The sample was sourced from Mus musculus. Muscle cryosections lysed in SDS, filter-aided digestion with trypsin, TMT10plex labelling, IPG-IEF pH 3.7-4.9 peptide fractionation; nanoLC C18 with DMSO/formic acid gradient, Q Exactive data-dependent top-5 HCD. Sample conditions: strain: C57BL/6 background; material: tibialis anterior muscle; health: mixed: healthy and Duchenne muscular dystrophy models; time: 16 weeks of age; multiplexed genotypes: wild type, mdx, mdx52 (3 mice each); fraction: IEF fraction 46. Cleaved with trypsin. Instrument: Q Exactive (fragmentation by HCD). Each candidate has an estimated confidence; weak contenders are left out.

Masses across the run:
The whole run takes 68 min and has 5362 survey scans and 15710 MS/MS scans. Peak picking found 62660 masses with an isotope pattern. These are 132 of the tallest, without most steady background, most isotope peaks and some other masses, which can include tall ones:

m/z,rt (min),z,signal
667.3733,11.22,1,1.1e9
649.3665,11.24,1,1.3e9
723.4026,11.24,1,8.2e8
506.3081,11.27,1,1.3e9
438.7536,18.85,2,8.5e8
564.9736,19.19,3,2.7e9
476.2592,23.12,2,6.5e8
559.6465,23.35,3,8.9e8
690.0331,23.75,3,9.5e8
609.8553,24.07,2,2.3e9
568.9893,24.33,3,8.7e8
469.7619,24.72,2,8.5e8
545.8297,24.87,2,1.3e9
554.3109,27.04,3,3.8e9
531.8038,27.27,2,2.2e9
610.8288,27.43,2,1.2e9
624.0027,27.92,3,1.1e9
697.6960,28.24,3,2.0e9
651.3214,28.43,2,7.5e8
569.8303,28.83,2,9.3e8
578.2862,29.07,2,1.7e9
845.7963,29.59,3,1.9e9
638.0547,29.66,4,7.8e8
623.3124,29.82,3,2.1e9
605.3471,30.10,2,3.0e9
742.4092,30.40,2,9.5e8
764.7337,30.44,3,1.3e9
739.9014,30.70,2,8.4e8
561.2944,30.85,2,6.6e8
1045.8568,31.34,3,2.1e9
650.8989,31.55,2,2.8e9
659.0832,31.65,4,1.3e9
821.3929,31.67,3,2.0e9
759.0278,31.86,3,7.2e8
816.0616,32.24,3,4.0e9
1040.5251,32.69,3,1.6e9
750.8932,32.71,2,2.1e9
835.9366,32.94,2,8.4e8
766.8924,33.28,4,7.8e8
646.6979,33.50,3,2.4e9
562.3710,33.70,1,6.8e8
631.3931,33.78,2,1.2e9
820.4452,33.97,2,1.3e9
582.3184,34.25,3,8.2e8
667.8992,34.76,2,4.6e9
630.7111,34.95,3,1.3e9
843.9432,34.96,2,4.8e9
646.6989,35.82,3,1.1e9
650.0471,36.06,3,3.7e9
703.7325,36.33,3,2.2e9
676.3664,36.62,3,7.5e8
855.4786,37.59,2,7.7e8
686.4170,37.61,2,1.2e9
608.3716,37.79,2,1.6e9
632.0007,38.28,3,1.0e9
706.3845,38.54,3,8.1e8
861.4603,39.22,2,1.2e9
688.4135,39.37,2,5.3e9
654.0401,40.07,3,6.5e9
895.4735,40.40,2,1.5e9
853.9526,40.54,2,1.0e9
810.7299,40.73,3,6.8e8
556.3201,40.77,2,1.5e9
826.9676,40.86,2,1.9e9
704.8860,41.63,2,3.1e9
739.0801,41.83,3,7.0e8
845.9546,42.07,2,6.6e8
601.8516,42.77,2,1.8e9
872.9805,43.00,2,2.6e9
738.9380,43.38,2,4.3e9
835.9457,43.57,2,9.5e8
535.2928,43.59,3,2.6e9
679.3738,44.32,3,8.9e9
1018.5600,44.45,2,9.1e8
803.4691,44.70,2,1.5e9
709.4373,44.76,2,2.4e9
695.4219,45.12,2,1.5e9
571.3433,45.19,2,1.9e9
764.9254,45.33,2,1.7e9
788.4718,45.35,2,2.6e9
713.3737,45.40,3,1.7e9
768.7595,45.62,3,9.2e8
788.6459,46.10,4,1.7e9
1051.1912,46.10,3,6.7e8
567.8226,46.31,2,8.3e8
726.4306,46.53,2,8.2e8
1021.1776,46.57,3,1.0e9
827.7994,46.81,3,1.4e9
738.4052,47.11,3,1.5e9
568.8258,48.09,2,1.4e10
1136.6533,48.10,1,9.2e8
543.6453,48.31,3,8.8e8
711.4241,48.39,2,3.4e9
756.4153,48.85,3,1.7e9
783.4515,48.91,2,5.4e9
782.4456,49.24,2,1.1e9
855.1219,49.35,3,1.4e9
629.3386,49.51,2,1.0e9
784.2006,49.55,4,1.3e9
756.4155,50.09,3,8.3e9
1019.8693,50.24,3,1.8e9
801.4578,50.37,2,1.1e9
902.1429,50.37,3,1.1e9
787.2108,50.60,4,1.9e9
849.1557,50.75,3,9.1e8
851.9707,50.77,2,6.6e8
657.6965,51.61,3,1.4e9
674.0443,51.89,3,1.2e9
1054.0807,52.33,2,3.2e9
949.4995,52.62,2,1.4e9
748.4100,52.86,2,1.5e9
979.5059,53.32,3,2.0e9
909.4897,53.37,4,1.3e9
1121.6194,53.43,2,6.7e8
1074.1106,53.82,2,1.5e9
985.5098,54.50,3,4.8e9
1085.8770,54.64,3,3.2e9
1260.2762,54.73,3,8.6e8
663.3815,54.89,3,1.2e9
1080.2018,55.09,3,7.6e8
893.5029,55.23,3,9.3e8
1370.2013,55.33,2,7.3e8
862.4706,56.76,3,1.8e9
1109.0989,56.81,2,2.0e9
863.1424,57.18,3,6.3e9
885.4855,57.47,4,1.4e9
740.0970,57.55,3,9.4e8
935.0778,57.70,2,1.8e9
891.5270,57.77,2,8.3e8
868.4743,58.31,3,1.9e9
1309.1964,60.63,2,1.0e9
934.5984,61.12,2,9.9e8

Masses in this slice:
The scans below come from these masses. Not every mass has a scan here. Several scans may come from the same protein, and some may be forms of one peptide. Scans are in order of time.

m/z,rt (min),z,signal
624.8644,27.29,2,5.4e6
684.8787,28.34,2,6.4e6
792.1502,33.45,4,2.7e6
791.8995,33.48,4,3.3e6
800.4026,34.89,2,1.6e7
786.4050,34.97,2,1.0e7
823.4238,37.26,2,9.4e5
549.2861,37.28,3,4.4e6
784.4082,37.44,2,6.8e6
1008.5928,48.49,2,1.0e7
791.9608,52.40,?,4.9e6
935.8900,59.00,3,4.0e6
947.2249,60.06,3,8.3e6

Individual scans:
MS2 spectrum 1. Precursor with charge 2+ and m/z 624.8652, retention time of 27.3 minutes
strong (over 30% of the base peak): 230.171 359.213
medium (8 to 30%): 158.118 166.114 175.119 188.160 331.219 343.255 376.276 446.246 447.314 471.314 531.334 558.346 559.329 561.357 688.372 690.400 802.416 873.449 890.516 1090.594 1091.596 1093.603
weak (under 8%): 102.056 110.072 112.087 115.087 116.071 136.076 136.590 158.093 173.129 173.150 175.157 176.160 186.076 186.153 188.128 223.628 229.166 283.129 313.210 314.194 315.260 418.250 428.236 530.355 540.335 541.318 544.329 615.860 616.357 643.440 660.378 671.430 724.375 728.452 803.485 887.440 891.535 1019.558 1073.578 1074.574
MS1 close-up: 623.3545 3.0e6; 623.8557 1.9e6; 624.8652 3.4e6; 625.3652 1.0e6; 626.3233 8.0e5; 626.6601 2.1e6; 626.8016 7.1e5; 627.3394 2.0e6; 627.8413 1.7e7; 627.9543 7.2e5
Likeliest peptide: [TMT6plex]-ESLENAK[TMT6plex]
Match confidence: 99%
Source protein: Dystonin (Dst, Q91ZU6)
Explained peaks: {"Imm-E": 102.056, "intact tag": 230.171, "a1": 331.219, "b1": 359.213, "y1": 376.276, "a2": 418.250, "b2-H2O": 428.236, "b2": 446.246, "y2": 447.314, "a3": 531.334, "b3-H2O": 541.318, "y3-NH3": 544.329, "b3": 559.329, "y3": 561.357, "precursor-H2O++": 615.860, "precursor-NH3++": 616.357, "a4": 660.378, "b4": 688.372, "y4": 690.400, "b5": 802.416, "y5": 803.485, "b6": 873.449, "y6": 890.516}

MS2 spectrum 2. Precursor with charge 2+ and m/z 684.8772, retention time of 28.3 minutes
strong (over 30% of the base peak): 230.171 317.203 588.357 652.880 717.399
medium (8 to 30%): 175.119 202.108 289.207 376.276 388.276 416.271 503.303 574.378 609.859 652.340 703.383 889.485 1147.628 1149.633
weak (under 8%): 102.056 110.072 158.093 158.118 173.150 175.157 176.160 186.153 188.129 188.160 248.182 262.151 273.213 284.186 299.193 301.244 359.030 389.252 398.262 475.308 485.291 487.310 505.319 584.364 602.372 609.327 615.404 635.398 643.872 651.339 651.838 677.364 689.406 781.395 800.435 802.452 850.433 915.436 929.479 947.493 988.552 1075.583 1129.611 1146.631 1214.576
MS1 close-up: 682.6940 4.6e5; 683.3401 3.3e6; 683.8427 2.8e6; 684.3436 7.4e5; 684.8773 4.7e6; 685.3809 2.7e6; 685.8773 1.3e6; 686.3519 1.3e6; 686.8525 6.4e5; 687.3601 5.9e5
Likeliest peptide: [TMT6plex]-SVSVDM[Oxidation]EK[TMT6plex]
Match confidence: 99%
Source protein: Dystonin (Dst, Q91ZU6)
Explained peaks: {"Imm-E": 102.056, "intact tag": 230.171, "a1": 289.207, "b1": 317.203, "y1": 376.276, "a2": 388.276, "b2-H2O": 398.262, "b2": 416.271, "a3": 475.308, "b3-H2O": 485.291, "y2-H2O": 487.310, "b3": 503.303, "y2": 505.319, "a4": 574.378, "b4-H2O": 584.364, "y3-CH4SO": 588.357, "b4": 602.372, "precursor-CH4SO++": 652.880, "a5": 689.406, "y4-CH4SO": 703.383, "b5": 717.399, "b6-CH4SO": 800.435, "y5-CH4SO": 802.452, "y6-CH4SO": 889.485, "b7-CH4SO": 929.479, "y7-CH4SO": 988.552}

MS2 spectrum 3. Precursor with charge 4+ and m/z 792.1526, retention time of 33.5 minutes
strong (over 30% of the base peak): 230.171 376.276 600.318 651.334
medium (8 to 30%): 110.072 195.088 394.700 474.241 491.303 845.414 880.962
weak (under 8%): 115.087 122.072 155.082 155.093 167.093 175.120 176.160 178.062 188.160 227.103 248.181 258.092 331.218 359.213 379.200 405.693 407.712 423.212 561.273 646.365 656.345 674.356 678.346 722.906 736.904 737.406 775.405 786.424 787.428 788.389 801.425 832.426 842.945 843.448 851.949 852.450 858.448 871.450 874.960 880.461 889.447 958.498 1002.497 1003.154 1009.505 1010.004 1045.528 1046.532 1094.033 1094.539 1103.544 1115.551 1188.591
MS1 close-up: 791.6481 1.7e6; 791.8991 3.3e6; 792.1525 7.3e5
Likeliest peptide: [TMT6plex]-EDSLTGGPEK[TMT6plex]ETGPC[Carbamidomethyl]TSLGHC[Carbamidomethyl]DK[TMT6plex] picked at isotope +3
Match confidence: 99%
Source protein: Dystonin (Dst, Q91ZU6)
Explained peaks: {"Imm-H": 110.072, "internal-GP": 155.082, "internal-GH-CO": 167.093, "internal-GH": 195.088, "internal-PE": 227.103, "intact tag": 230.171, "internal-PC[Carbamidomethyl]": 258.092, "a1": 331.218, "b1": 359.213, "y1": 376.276, "y4++": 394.700, "y5++": 423.212, "b2": 474.241, "y2": 491.303, "b3": 561.273, "a4": 646.365, "y3": 651.334, "b4-H2O": 656.345, "b4": 674.356, "b10++": 736.904, "b10++ iso1": 737.406, "b5": 775.405, "y4": 788.389, "b11++": 801.425, "b6": 832.426, "b12-H2O++": 842.945, "b12-H2O++ iso1": 843.448, "y5": 845.414, "b12++": 851.949, "b12++ iso1": 852.450, "b13++": 880.461, "b13++ iso1": 880.962, "b7": 889.447, "y6": 958.498, "y7": 1045.528, "y7 iso1": 1046.532, "b17-H2O++": 1094.033, "b17-NH3++": 1094.539, "b9": 1115.551}

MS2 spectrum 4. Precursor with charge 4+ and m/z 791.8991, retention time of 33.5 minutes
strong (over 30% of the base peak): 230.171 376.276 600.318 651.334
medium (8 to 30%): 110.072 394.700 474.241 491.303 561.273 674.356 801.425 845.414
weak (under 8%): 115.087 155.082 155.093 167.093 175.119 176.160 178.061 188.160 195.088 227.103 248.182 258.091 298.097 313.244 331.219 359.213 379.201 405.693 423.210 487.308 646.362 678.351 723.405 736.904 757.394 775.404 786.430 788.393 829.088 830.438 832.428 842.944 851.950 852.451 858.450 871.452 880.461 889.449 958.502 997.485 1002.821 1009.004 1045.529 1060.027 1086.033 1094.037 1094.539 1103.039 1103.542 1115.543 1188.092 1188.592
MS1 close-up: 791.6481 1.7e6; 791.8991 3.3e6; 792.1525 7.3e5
Likeliest peptide: [TMT6plex]-EDSLTGGPEK[TMT6plex]ETGPC[Carbamidomethyl]TSLGHC[Carbamidomethyl]DK[TMT6plex] picked at isotope +2
Match confidence: 99%
Source protein: Dystonin (Dst, Q91ZU6)
Explained peaks: {"Imm-H": 110.072, "internal-GP": 155.082, "internal-GH-CO": 167.093, "internal-GH": 195.088, "internal-PE": 227.103, "intact tag": 230.171, "internal-PC[Carbamidomethyl]": 258.091, "internal-HC[Carbamidomethyl]": 298.097, "a1": 331.219, "b1": 359.213, "y1": 376.276, "y4++": 394.700, "y5++": 423.210, "b2": 474.241, "internal-EK[TMT6plex]": 487.308, "y2": 491.303, "b3": 561.273, "a4": 646.362, "y3": 651.334, "b4": 674.356, "b10++": 736.904, "b5-H2O": 757.394, "b5": 775.404, "y4": 788.393, "b11++": 801.425, "b6": 832.428, "b12-H2O++": 842.944, "y5": 845.414, "b12++": 851.950, "b12++ iso1": 852.451, "b13++": 880.461, "b7": 889.449, "y6": 958.502, "b15++": 1009.004, "y7": 1045.529, "b17-H2O++": 1094.037, "b17-NH3++": 1094.539, "b17++": 1103.039, "b17++ iso1": 1103.542, "b9": 1115.543, "b19++": 1188.092, "b19++ iso1": 1188.592}

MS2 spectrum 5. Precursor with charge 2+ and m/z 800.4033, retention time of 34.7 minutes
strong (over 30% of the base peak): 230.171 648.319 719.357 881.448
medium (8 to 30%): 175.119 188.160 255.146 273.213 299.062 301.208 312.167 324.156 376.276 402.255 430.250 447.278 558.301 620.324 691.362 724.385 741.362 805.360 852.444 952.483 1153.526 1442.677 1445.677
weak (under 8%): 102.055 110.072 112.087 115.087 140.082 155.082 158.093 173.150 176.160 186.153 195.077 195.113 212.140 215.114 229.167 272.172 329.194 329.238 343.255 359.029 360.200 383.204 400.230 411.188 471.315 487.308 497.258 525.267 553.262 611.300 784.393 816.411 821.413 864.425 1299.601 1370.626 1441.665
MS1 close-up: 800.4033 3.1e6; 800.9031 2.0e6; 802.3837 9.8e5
Likeliest peptide: [TMT6plex]-AEW[Dioxidation]APPESAAGPR
Match confidence: 90%
Source protein: Xaa-Arg dipeptidase (Pm20d2, A3KG59)
Explained peaks: {"Imm-E": 102.055, "Imm-R-NH3": 112.087, "internal-GP": 155.082, "y1-NH3": 158.093, "y1": 175.119, "internal-PP": 195.113, "intact tag": 230.171, "y2-NH3": 255.146, "y2": 272.172, "a1": 273.213, "b1": 301.208, "y3-NH3": 312.167, "internal-PPE": 324.156, "y3": 329.194, "y4-NH3": 383.204, "y4": 400.230, "a2": 402.255, "internal-PPES": 411.188, "b2": 430.250, "internal-PPESAA": 553.262, "y6": 558.301, "a3": 620.324, "b3": 648.319, "a4": 691.362, "b4": 719.357, "y8": 784.393, "b5": 816.411, "y9-NH3": 864.425, "y9": 881.448, "y10": 952.483, "y11-NH3": 1153.526, "y12": 1299.601}

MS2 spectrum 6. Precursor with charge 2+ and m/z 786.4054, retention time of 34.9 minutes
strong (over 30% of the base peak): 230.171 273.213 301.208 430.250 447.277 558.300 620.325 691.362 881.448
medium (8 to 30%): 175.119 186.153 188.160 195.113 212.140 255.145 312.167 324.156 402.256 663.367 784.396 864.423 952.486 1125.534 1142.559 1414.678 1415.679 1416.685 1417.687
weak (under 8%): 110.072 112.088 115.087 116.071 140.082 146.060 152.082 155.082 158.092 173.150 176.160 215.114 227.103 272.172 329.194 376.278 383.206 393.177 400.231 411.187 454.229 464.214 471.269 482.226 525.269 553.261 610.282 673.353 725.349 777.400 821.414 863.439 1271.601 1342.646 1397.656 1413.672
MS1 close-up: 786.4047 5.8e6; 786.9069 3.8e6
Compared with scan 5, the neutral mass is about 28.00 Da lighter. Shared peaks include that scan's y1, y2, y3, y4, y6, y8, y9 and y10. Shifted by that mass: that scan's b3 to 620.325, b4 to 691.362, y12 to 1271.601.
Likeliest peptide: [TMT6plex]-AEW[Trp->Kynurenin]APPESAAGPR
Match confidence: 90%
Source protein: Xaa-Arg dipeptidase (Pm20d2, A3KG59)
Explained peaks: {"Imm-R-NH3": 112.088, "internal-GP": 155.082, "y1-NH3": 158.092, "y1": 175.119, "internal-PP": 195.113, "internal-PE": 227.103, "intact tag": 230.171, "y2-NH3": 255.145, "y2": 272.172, "a1": 273.213, "b1": 301.208, "y3-NH3": 312.167, "internal-PPE": 324.156, "y3": 329.194, "y4-NH3": 383.206, "y4": 400.231, "a2": 402.256, "internal-PPES": 411.187, "b2": 430.250, "y5": 471.269, "internal-PPESA": 482.226, "internal-PPESAA": 553.261, "y6": 558.300, "b3": 620.325, "a4": 663.367, "b4-H2O": 673.353, "b4": 691.362, "precursor-H2O++": 777.400, "y8": 784.396, "y9-H2O": 863.439, "y9-NH3": 864.423, "y9": 881.448, "y10": 952.486, "y11-NH3": 1125.534, "y11": 1142.559, "y12": 1271.601}

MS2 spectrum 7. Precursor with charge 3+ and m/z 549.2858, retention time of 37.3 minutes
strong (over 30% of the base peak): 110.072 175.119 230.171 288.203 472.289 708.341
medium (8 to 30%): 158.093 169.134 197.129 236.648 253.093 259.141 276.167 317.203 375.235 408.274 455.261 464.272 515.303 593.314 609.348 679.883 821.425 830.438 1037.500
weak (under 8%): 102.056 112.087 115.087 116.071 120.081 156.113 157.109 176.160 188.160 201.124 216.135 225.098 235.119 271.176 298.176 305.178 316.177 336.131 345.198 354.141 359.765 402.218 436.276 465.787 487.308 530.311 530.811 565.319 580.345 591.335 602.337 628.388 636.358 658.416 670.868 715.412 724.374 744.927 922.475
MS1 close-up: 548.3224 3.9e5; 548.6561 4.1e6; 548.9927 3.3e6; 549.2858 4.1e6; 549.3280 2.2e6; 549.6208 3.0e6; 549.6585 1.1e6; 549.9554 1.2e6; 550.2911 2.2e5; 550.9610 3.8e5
Likeliest peptide: [TMT6plex]-SFEDLTDHPVTR
Match confidence: 99%
Source protein: Disintegrin and metalloproteinase domain-containing protein 17 (Adam17, Q9Z0F8)
Explained peaks: {"Imm-E": 102.056, "Imm-H": 110.072, "Imm-R-NH3": 112.087, "Imm-F": 120.081, "y1-H2O": 157.109, "y1-NH3": 158.093, "internal-PV-CO": 169.134, "y1": 175.119, "internal-PV": 197.129, "internal-VT": 201.124, "internal-DH-CO": 225.098, "intact tag": 230.171, "internal-HP": 235.119, "y4++": 236.648, "internal-DH": 253.093, "y2-NH3": 259.141, "y2": 276.167, "internal-PVT": 298.176, "y5++": 305.178, "b1": 317.203, "internal-TDH-H2O": 336.131, "internal-TDH": 354.141, "y3": 375.235, "a2": 436.276, "y4-NH3": 455.261, "b2": 464.272, "y4": 472.289, "a3": 565.319, "y5-H2O": 591.335, "b3": 593.314, "y5": 609.348, "b4": 708.341, "y6": 724.374, "b5": 821.425, "b6": 922.475, "b7": 1037.500}

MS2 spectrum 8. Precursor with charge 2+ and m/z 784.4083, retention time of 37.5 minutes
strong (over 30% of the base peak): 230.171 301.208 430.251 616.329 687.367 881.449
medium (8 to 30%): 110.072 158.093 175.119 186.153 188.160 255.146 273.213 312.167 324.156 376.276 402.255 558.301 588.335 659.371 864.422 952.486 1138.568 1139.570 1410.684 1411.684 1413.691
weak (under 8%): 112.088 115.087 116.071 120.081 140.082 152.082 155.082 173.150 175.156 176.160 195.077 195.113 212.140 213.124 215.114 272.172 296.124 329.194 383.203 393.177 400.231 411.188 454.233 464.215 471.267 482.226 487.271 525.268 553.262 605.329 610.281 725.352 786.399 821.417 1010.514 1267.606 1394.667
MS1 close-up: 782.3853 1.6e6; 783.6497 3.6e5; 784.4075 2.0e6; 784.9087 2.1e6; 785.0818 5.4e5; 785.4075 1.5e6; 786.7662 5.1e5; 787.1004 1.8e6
Relative to scan 6, the neutral mass is about 3.99 Da lighter. Shared peaks include that scan's y1, y2, y3, y4, y5, y6, y9 and y10. Moved by the same mass: scan 6's b3 to 616.329, b4 to 687.367, y11 to 1138.568, y12 to 1267.606.
Likeliest peptide: [TMT6plex]-AEWAPPESAAGPR
Match confidence: 99%
Source protein: Xaa-Arg dipeptidase (Pm20d2, A3KG59)
Explained peaks: {"Imm-R-NH3": 112.088, "internal-GP": 155.082, "y1-NH3": 158.093, "y1": 175.119, "internal-PP": 195.113, "intact tag": 230.171, "y2-NH3": 255.146, "y2": 272.172, "a1": 273.213, "b1": 301.208, "y3-NH3": 312.167, "internal-PPE": 324.156, "y3": 329.194, "y4-NH3": 383.203, "y4": 400.231, "a2": 402.255, "internal-PPES": 411.188, "b2": 430.251, "y5": 471.267, "internal-PPESA": 482.226, "internal-PPESAA": 553.262, "y6": 558.301, "a3": 588.335, "b3": 616.329, "a4": 659.371, "b4": 687.367, "y9-NH3": 864.422, "y9": 881.449, "y10": 952.486, "b7": 1010.514, "y11": 1138.568, "y11 iso1": 1139.570, "y12": 1267.606}

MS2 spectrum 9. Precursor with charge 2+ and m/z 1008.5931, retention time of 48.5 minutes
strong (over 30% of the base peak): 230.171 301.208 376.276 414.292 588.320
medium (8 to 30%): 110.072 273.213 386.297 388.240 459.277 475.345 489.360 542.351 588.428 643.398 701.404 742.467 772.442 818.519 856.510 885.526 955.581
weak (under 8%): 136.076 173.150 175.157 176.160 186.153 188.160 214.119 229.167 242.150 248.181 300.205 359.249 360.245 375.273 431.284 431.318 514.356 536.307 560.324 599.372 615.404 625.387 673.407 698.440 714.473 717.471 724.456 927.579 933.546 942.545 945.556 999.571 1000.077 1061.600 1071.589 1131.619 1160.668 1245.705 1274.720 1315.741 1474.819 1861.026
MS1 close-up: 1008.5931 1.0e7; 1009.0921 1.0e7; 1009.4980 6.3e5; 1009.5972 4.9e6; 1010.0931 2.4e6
Likeliest peptide: [TMT6plex]-AIQTVNVQDTELVK[TMT6plex]
Match confidence: 99%
Source protein: Dystonin (Dst, Q91ZU6)
Explained peaks: {"internal-VN": 214.119, "intact tag": 230.171, "internal-IQ": 242.150, "a1": 273.213, "b1": 301.208, "y1-NH3": 359.249, "y1": 376.276, "a2": 386.297, "b2": 414.292, "y2": 475.345, "a3": 514.356, "b3": 542.351, "y3": 588.428, "a4": 615.404, "b4-H2O": 625.387, "b4": 643.398, "a5": 714.473, "y4": 717.471, "b5-H2O": 724.456, "b5": 742.467, "y5": 818.519, "b6": 856.510, "a7": 927.579, "y6": 933.546, "b7": 955.581, "precursor-NH3++": 1000.077, "y7": 1061.600, "y8": 1160.668, "y9": 1274.720}

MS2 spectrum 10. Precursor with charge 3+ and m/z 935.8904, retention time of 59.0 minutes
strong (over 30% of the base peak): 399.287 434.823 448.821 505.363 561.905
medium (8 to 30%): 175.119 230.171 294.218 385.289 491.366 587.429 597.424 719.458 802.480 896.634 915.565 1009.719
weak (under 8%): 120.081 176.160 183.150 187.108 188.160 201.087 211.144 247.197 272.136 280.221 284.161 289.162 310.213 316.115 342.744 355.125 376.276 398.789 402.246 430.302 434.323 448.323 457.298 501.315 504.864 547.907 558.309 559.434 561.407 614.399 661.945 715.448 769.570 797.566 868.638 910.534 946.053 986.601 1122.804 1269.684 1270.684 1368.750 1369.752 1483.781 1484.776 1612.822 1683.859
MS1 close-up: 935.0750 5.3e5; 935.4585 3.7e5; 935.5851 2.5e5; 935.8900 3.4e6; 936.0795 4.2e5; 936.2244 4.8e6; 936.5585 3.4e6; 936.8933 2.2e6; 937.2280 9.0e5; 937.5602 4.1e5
Likeliest peptide: [TMT6plex]-K[TMT6plex]PLVIIAEDVD[Dehydrated]GEALSTLVLNR
Match confidence: 70%
Other candidates: [TMT6plex]-K[TMT6plex]PLVIIAEDVDGE[Dehydrated]ALSTLVLNR, probability 15%
Source protein: 60 kDa heat shock protein, mitochondrial (Hspd1, P63038)
Explained peaks, taking the likeliest candidate: {"y1": 175.119, "internal-PL-CO": 183.150, "internal-AE": 201.087, "internal-PL": 211.144, "intact tag": 230.171, "y2-NH3": 272.136, "y2": 289.162, "b1++": 294.218, "internal-PLV": 310.213, "internal-AED": 316.115, "b2++": 342.744, "internal-D[Dehydrated]GEA": 355.125, "b3++": 399.287, "y3": 402.246, "b4++": 448.821, "y4": 501.315, "b5++": 505.363, "a1": 559.434, "b6++": 561.905, "b1": 587.429, "b7++": 597.424, "y5": 614.399, "b8++": 661.945, "y6": 715.448, "b9++": 719.458, "a3": 769.570, "b3": 797.566, "y7": 802.480, "a4": 868.638, "b4": 896.634, "b13++": 910.534, "y8": 915.565, "b14++": 946.053, "y9": 986.601, "b5": 1009.719, "b6": 1122.804, "y12": 1269.684, "y12 iso1": 1270.684, "y13": 1368.750, "y13 iso1": 1369.752, "y14": 1483.781, "y14 iso1": 1484.776, "y15": 1612.822, "y16": 1683.859}

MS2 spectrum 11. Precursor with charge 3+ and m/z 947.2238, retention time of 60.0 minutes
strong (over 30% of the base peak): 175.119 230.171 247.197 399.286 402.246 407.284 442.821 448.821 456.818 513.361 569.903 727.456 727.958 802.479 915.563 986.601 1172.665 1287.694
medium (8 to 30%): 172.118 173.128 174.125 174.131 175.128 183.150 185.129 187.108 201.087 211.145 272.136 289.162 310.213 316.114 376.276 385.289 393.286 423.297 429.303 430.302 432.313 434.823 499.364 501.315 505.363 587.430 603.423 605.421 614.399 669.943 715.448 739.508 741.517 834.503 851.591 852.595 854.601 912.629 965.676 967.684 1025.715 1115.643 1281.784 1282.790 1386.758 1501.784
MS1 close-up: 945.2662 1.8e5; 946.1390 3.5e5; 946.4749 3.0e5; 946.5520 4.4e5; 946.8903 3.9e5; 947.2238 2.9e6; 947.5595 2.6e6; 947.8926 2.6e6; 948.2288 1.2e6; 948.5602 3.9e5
Likeliest peptide: [TMT6plex]-K[TMT6plex]P[Oxidation]LVIIAEDVDGEALSTLVLNR
Match confidence: 70%
Other candidates: anything else, probability 30%
Source protein: 60 kDa heat shock protein, mitochondrial (Hspd1, P63038), if the peptide is right
Explained peaks: {"y1": 175.119, "internal-IA": 185.129, "internal-AE": 201.087, "intact tag": 230.171, "y2-NH3": 272.136, "y2": 289.162, "internal-AED": 316.114, "y3": 402.246, "b3++": 407.284, "b4++": 456.818, "y4": 501.315, "b5++": 513.361, "b6++": 569.903, "b1": 587.430, "b7++": 605.421, "y5": 614.399, "b8++": 669.943, "y6": 715.448, "b9++": 727.456, "b9++ iso1": 727.958, "y7": 802.479, "b11++": 834.503, "b4": 912.629, "y8": 915.563, "y9": 986.601, "b5": 1025.715, "y10": 1115.643, "y11": 1172.665, "y12": 1287.694, "y13": 1386.758, "y14": 1501.784}

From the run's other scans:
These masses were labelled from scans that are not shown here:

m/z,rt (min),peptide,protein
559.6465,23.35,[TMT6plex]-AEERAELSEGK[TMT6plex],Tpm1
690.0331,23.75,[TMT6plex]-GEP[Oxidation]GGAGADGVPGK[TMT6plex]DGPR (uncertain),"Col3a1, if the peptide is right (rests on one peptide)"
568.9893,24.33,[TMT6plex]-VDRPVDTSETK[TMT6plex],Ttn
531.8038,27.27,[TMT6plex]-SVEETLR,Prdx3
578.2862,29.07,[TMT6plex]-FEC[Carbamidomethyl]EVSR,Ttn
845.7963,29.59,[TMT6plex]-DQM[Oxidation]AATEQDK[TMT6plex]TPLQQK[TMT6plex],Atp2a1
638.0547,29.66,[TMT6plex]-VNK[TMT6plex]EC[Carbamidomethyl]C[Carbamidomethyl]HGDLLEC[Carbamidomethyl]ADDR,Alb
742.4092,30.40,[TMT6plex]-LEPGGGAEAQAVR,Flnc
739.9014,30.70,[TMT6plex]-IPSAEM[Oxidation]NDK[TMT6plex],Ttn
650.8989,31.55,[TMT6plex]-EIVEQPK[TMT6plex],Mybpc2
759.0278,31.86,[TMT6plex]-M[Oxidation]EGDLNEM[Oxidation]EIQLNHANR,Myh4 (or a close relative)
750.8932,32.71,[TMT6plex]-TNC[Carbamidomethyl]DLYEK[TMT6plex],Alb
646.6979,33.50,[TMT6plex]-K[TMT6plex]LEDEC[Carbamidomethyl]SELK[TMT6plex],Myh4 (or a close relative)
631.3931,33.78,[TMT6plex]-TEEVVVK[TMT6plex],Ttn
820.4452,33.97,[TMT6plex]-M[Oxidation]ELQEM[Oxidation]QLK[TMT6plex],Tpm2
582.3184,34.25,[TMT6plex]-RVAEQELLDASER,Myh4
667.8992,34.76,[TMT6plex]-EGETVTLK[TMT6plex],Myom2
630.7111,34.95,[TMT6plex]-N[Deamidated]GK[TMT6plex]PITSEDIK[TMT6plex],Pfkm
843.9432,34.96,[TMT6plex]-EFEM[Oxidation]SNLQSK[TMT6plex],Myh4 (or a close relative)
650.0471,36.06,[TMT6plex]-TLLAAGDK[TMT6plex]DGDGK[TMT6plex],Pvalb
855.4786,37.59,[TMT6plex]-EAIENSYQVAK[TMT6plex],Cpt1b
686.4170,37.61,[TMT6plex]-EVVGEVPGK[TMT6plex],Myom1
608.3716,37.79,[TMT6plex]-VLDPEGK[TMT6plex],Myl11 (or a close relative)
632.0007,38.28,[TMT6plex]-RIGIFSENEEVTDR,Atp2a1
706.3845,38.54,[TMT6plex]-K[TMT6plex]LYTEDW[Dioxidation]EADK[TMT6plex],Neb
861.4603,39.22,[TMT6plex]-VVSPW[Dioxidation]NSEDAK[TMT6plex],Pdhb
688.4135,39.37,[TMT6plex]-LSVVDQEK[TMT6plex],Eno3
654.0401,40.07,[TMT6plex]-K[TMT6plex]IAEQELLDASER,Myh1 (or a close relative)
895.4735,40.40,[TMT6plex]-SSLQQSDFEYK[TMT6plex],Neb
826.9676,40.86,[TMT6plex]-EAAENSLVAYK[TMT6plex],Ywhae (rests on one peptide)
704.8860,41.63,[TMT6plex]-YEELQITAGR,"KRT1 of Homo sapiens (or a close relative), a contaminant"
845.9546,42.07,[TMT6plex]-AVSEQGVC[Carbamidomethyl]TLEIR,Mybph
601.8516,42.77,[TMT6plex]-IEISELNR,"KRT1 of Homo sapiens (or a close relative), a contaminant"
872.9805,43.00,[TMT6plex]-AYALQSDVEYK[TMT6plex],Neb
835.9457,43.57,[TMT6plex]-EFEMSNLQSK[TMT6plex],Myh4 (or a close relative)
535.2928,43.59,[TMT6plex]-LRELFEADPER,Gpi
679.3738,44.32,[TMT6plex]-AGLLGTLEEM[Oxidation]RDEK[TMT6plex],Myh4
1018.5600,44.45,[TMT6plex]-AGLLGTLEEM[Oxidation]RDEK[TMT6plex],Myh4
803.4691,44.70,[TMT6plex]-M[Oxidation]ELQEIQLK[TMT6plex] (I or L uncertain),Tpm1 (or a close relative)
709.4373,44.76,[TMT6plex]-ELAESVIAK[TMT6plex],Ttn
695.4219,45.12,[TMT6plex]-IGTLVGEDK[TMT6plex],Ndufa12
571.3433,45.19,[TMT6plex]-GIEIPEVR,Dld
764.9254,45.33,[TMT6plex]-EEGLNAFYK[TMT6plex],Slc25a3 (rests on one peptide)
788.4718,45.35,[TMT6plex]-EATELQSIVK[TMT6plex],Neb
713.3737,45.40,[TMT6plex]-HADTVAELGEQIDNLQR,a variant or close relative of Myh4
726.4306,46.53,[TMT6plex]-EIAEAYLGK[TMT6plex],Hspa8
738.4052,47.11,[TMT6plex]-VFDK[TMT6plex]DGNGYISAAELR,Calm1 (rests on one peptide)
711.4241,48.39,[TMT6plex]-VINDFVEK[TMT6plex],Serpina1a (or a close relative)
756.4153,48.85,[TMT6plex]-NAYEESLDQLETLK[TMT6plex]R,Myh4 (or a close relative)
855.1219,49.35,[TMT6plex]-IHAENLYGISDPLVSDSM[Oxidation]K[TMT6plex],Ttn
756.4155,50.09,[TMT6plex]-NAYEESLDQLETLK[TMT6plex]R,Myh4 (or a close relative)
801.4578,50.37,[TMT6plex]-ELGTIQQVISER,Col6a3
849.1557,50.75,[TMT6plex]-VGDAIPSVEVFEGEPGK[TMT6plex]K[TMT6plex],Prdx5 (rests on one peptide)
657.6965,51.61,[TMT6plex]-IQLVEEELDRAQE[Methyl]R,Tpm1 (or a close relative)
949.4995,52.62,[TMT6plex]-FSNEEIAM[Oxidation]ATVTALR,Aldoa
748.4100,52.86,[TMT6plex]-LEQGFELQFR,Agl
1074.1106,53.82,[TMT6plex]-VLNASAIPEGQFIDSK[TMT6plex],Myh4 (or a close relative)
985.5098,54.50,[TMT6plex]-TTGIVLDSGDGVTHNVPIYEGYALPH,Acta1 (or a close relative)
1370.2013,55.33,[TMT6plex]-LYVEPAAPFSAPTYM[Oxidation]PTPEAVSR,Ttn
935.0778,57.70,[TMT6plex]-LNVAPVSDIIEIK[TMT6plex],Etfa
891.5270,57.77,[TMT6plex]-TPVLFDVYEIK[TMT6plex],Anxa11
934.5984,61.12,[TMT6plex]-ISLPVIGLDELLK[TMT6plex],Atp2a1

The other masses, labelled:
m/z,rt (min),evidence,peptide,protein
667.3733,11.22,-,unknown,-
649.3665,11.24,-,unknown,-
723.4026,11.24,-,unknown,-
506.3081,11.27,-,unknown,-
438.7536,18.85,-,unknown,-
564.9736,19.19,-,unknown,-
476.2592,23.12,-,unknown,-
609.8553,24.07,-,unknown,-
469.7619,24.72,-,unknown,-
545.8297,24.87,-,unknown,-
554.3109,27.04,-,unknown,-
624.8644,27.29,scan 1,[TMT6plex]-ESLENAK[TMT6plex],Dst
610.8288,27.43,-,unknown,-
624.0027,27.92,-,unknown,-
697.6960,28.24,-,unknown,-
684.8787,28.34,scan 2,[TMT6plex]-SVSVDM[Oxidation]EK[TMT6plex],Dst
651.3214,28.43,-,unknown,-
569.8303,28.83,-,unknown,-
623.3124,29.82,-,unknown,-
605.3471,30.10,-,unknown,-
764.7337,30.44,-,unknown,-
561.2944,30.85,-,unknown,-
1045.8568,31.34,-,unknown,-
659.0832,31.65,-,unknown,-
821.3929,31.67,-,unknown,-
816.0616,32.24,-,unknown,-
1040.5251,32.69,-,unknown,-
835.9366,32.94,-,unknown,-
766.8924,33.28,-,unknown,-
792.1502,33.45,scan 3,[TMT6plex]-EDSLTGGPEK[TMT6plex]ETGPC[Carbamidomethyl]TSLGHC[Carbamidomethyl]DK[TMT6plex] picked at isotope +3,Dst
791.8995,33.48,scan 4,[TMT6plex]-EDSLTGGPEK[TMT6plex]ETGPC[Carbamidomethyl]TSLGHC[Carbamidomethyl]DK[TMT6plex] picked at isotope +2,Dst
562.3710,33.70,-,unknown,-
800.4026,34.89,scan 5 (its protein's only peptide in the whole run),[TMT6plex]-AEW[Dioxidation]APPESAAGPR,Pm20d2 (rests on one peptide)
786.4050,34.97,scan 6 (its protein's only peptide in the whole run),[TMT6plex]-AEW[Trp->Kynurenin]APPESAAGPR,Pm20d2 (rests on one peptide)
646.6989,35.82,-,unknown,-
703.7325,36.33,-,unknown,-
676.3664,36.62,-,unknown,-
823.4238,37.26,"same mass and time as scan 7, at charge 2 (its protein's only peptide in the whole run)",[TMT6plex]-SFEDLTDHPVTR,Adam17 (rests on one peptide)
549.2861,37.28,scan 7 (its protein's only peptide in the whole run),[TMT6plex]-SFEDLTDHPVTR,Adam17 (rests on one peptide)
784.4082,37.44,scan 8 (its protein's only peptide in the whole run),[TMT6plex]-AEWAPPESAAGPR,Pm20d2 (rests on one peptide)
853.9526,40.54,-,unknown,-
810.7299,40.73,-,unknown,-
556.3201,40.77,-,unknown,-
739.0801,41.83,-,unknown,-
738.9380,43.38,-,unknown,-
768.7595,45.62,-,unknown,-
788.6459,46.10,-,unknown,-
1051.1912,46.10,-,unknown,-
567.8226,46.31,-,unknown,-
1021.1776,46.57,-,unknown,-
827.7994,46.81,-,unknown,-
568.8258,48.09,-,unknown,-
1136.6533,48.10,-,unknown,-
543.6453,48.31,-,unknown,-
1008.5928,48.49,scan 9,[TMT6plex]-AIQTVNVQDTELVK[TMT6plex],Dst
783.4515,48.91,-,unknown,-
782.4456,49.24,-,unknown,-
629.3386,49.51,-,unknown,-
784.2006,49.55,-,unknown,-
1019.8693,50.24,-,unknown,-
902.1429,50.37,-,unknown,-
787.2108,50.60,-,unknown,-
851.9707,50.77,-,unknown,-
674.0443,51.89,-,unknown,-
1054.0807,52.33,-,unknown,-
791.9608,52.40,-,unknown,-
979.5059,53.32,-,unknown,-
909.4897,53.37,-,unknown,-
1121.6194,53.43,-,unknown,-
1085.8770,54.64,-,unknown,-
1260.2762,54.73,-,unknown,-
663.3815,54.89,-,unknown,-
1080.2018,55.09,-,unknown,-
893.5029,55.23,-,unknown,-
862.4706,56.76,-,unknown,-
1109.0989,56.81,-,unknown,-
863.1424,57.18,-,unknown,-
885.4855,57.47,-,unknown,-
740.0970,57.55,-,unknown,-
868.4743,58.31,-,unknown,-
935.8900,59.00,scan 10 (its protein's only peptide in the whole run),[TMT6plex]-K[TMT6plex]PLVIIAEDVD[Dehydrated]GEALSTLVLNR (site uncertain),Hspd1 (rests on one peptide)
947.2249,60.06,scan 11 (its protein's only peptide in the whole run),[TMT6plex]-K[TMT6plex]P[Oxidation]LVIIAEDVDGEALSTLVLNR (uncertain),"Hspd1, if the peptide is right (rests on one peptide)"
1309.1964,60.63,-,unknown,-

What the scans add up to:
- Scans 1, 2, 3, 4 and 9: 4 peptides of Dystonin (Dst, Q91ZU6). These scans cover residues 2078-2084, 2900-2922, 3464-3477 and 5912-5919 of its 7393 residues.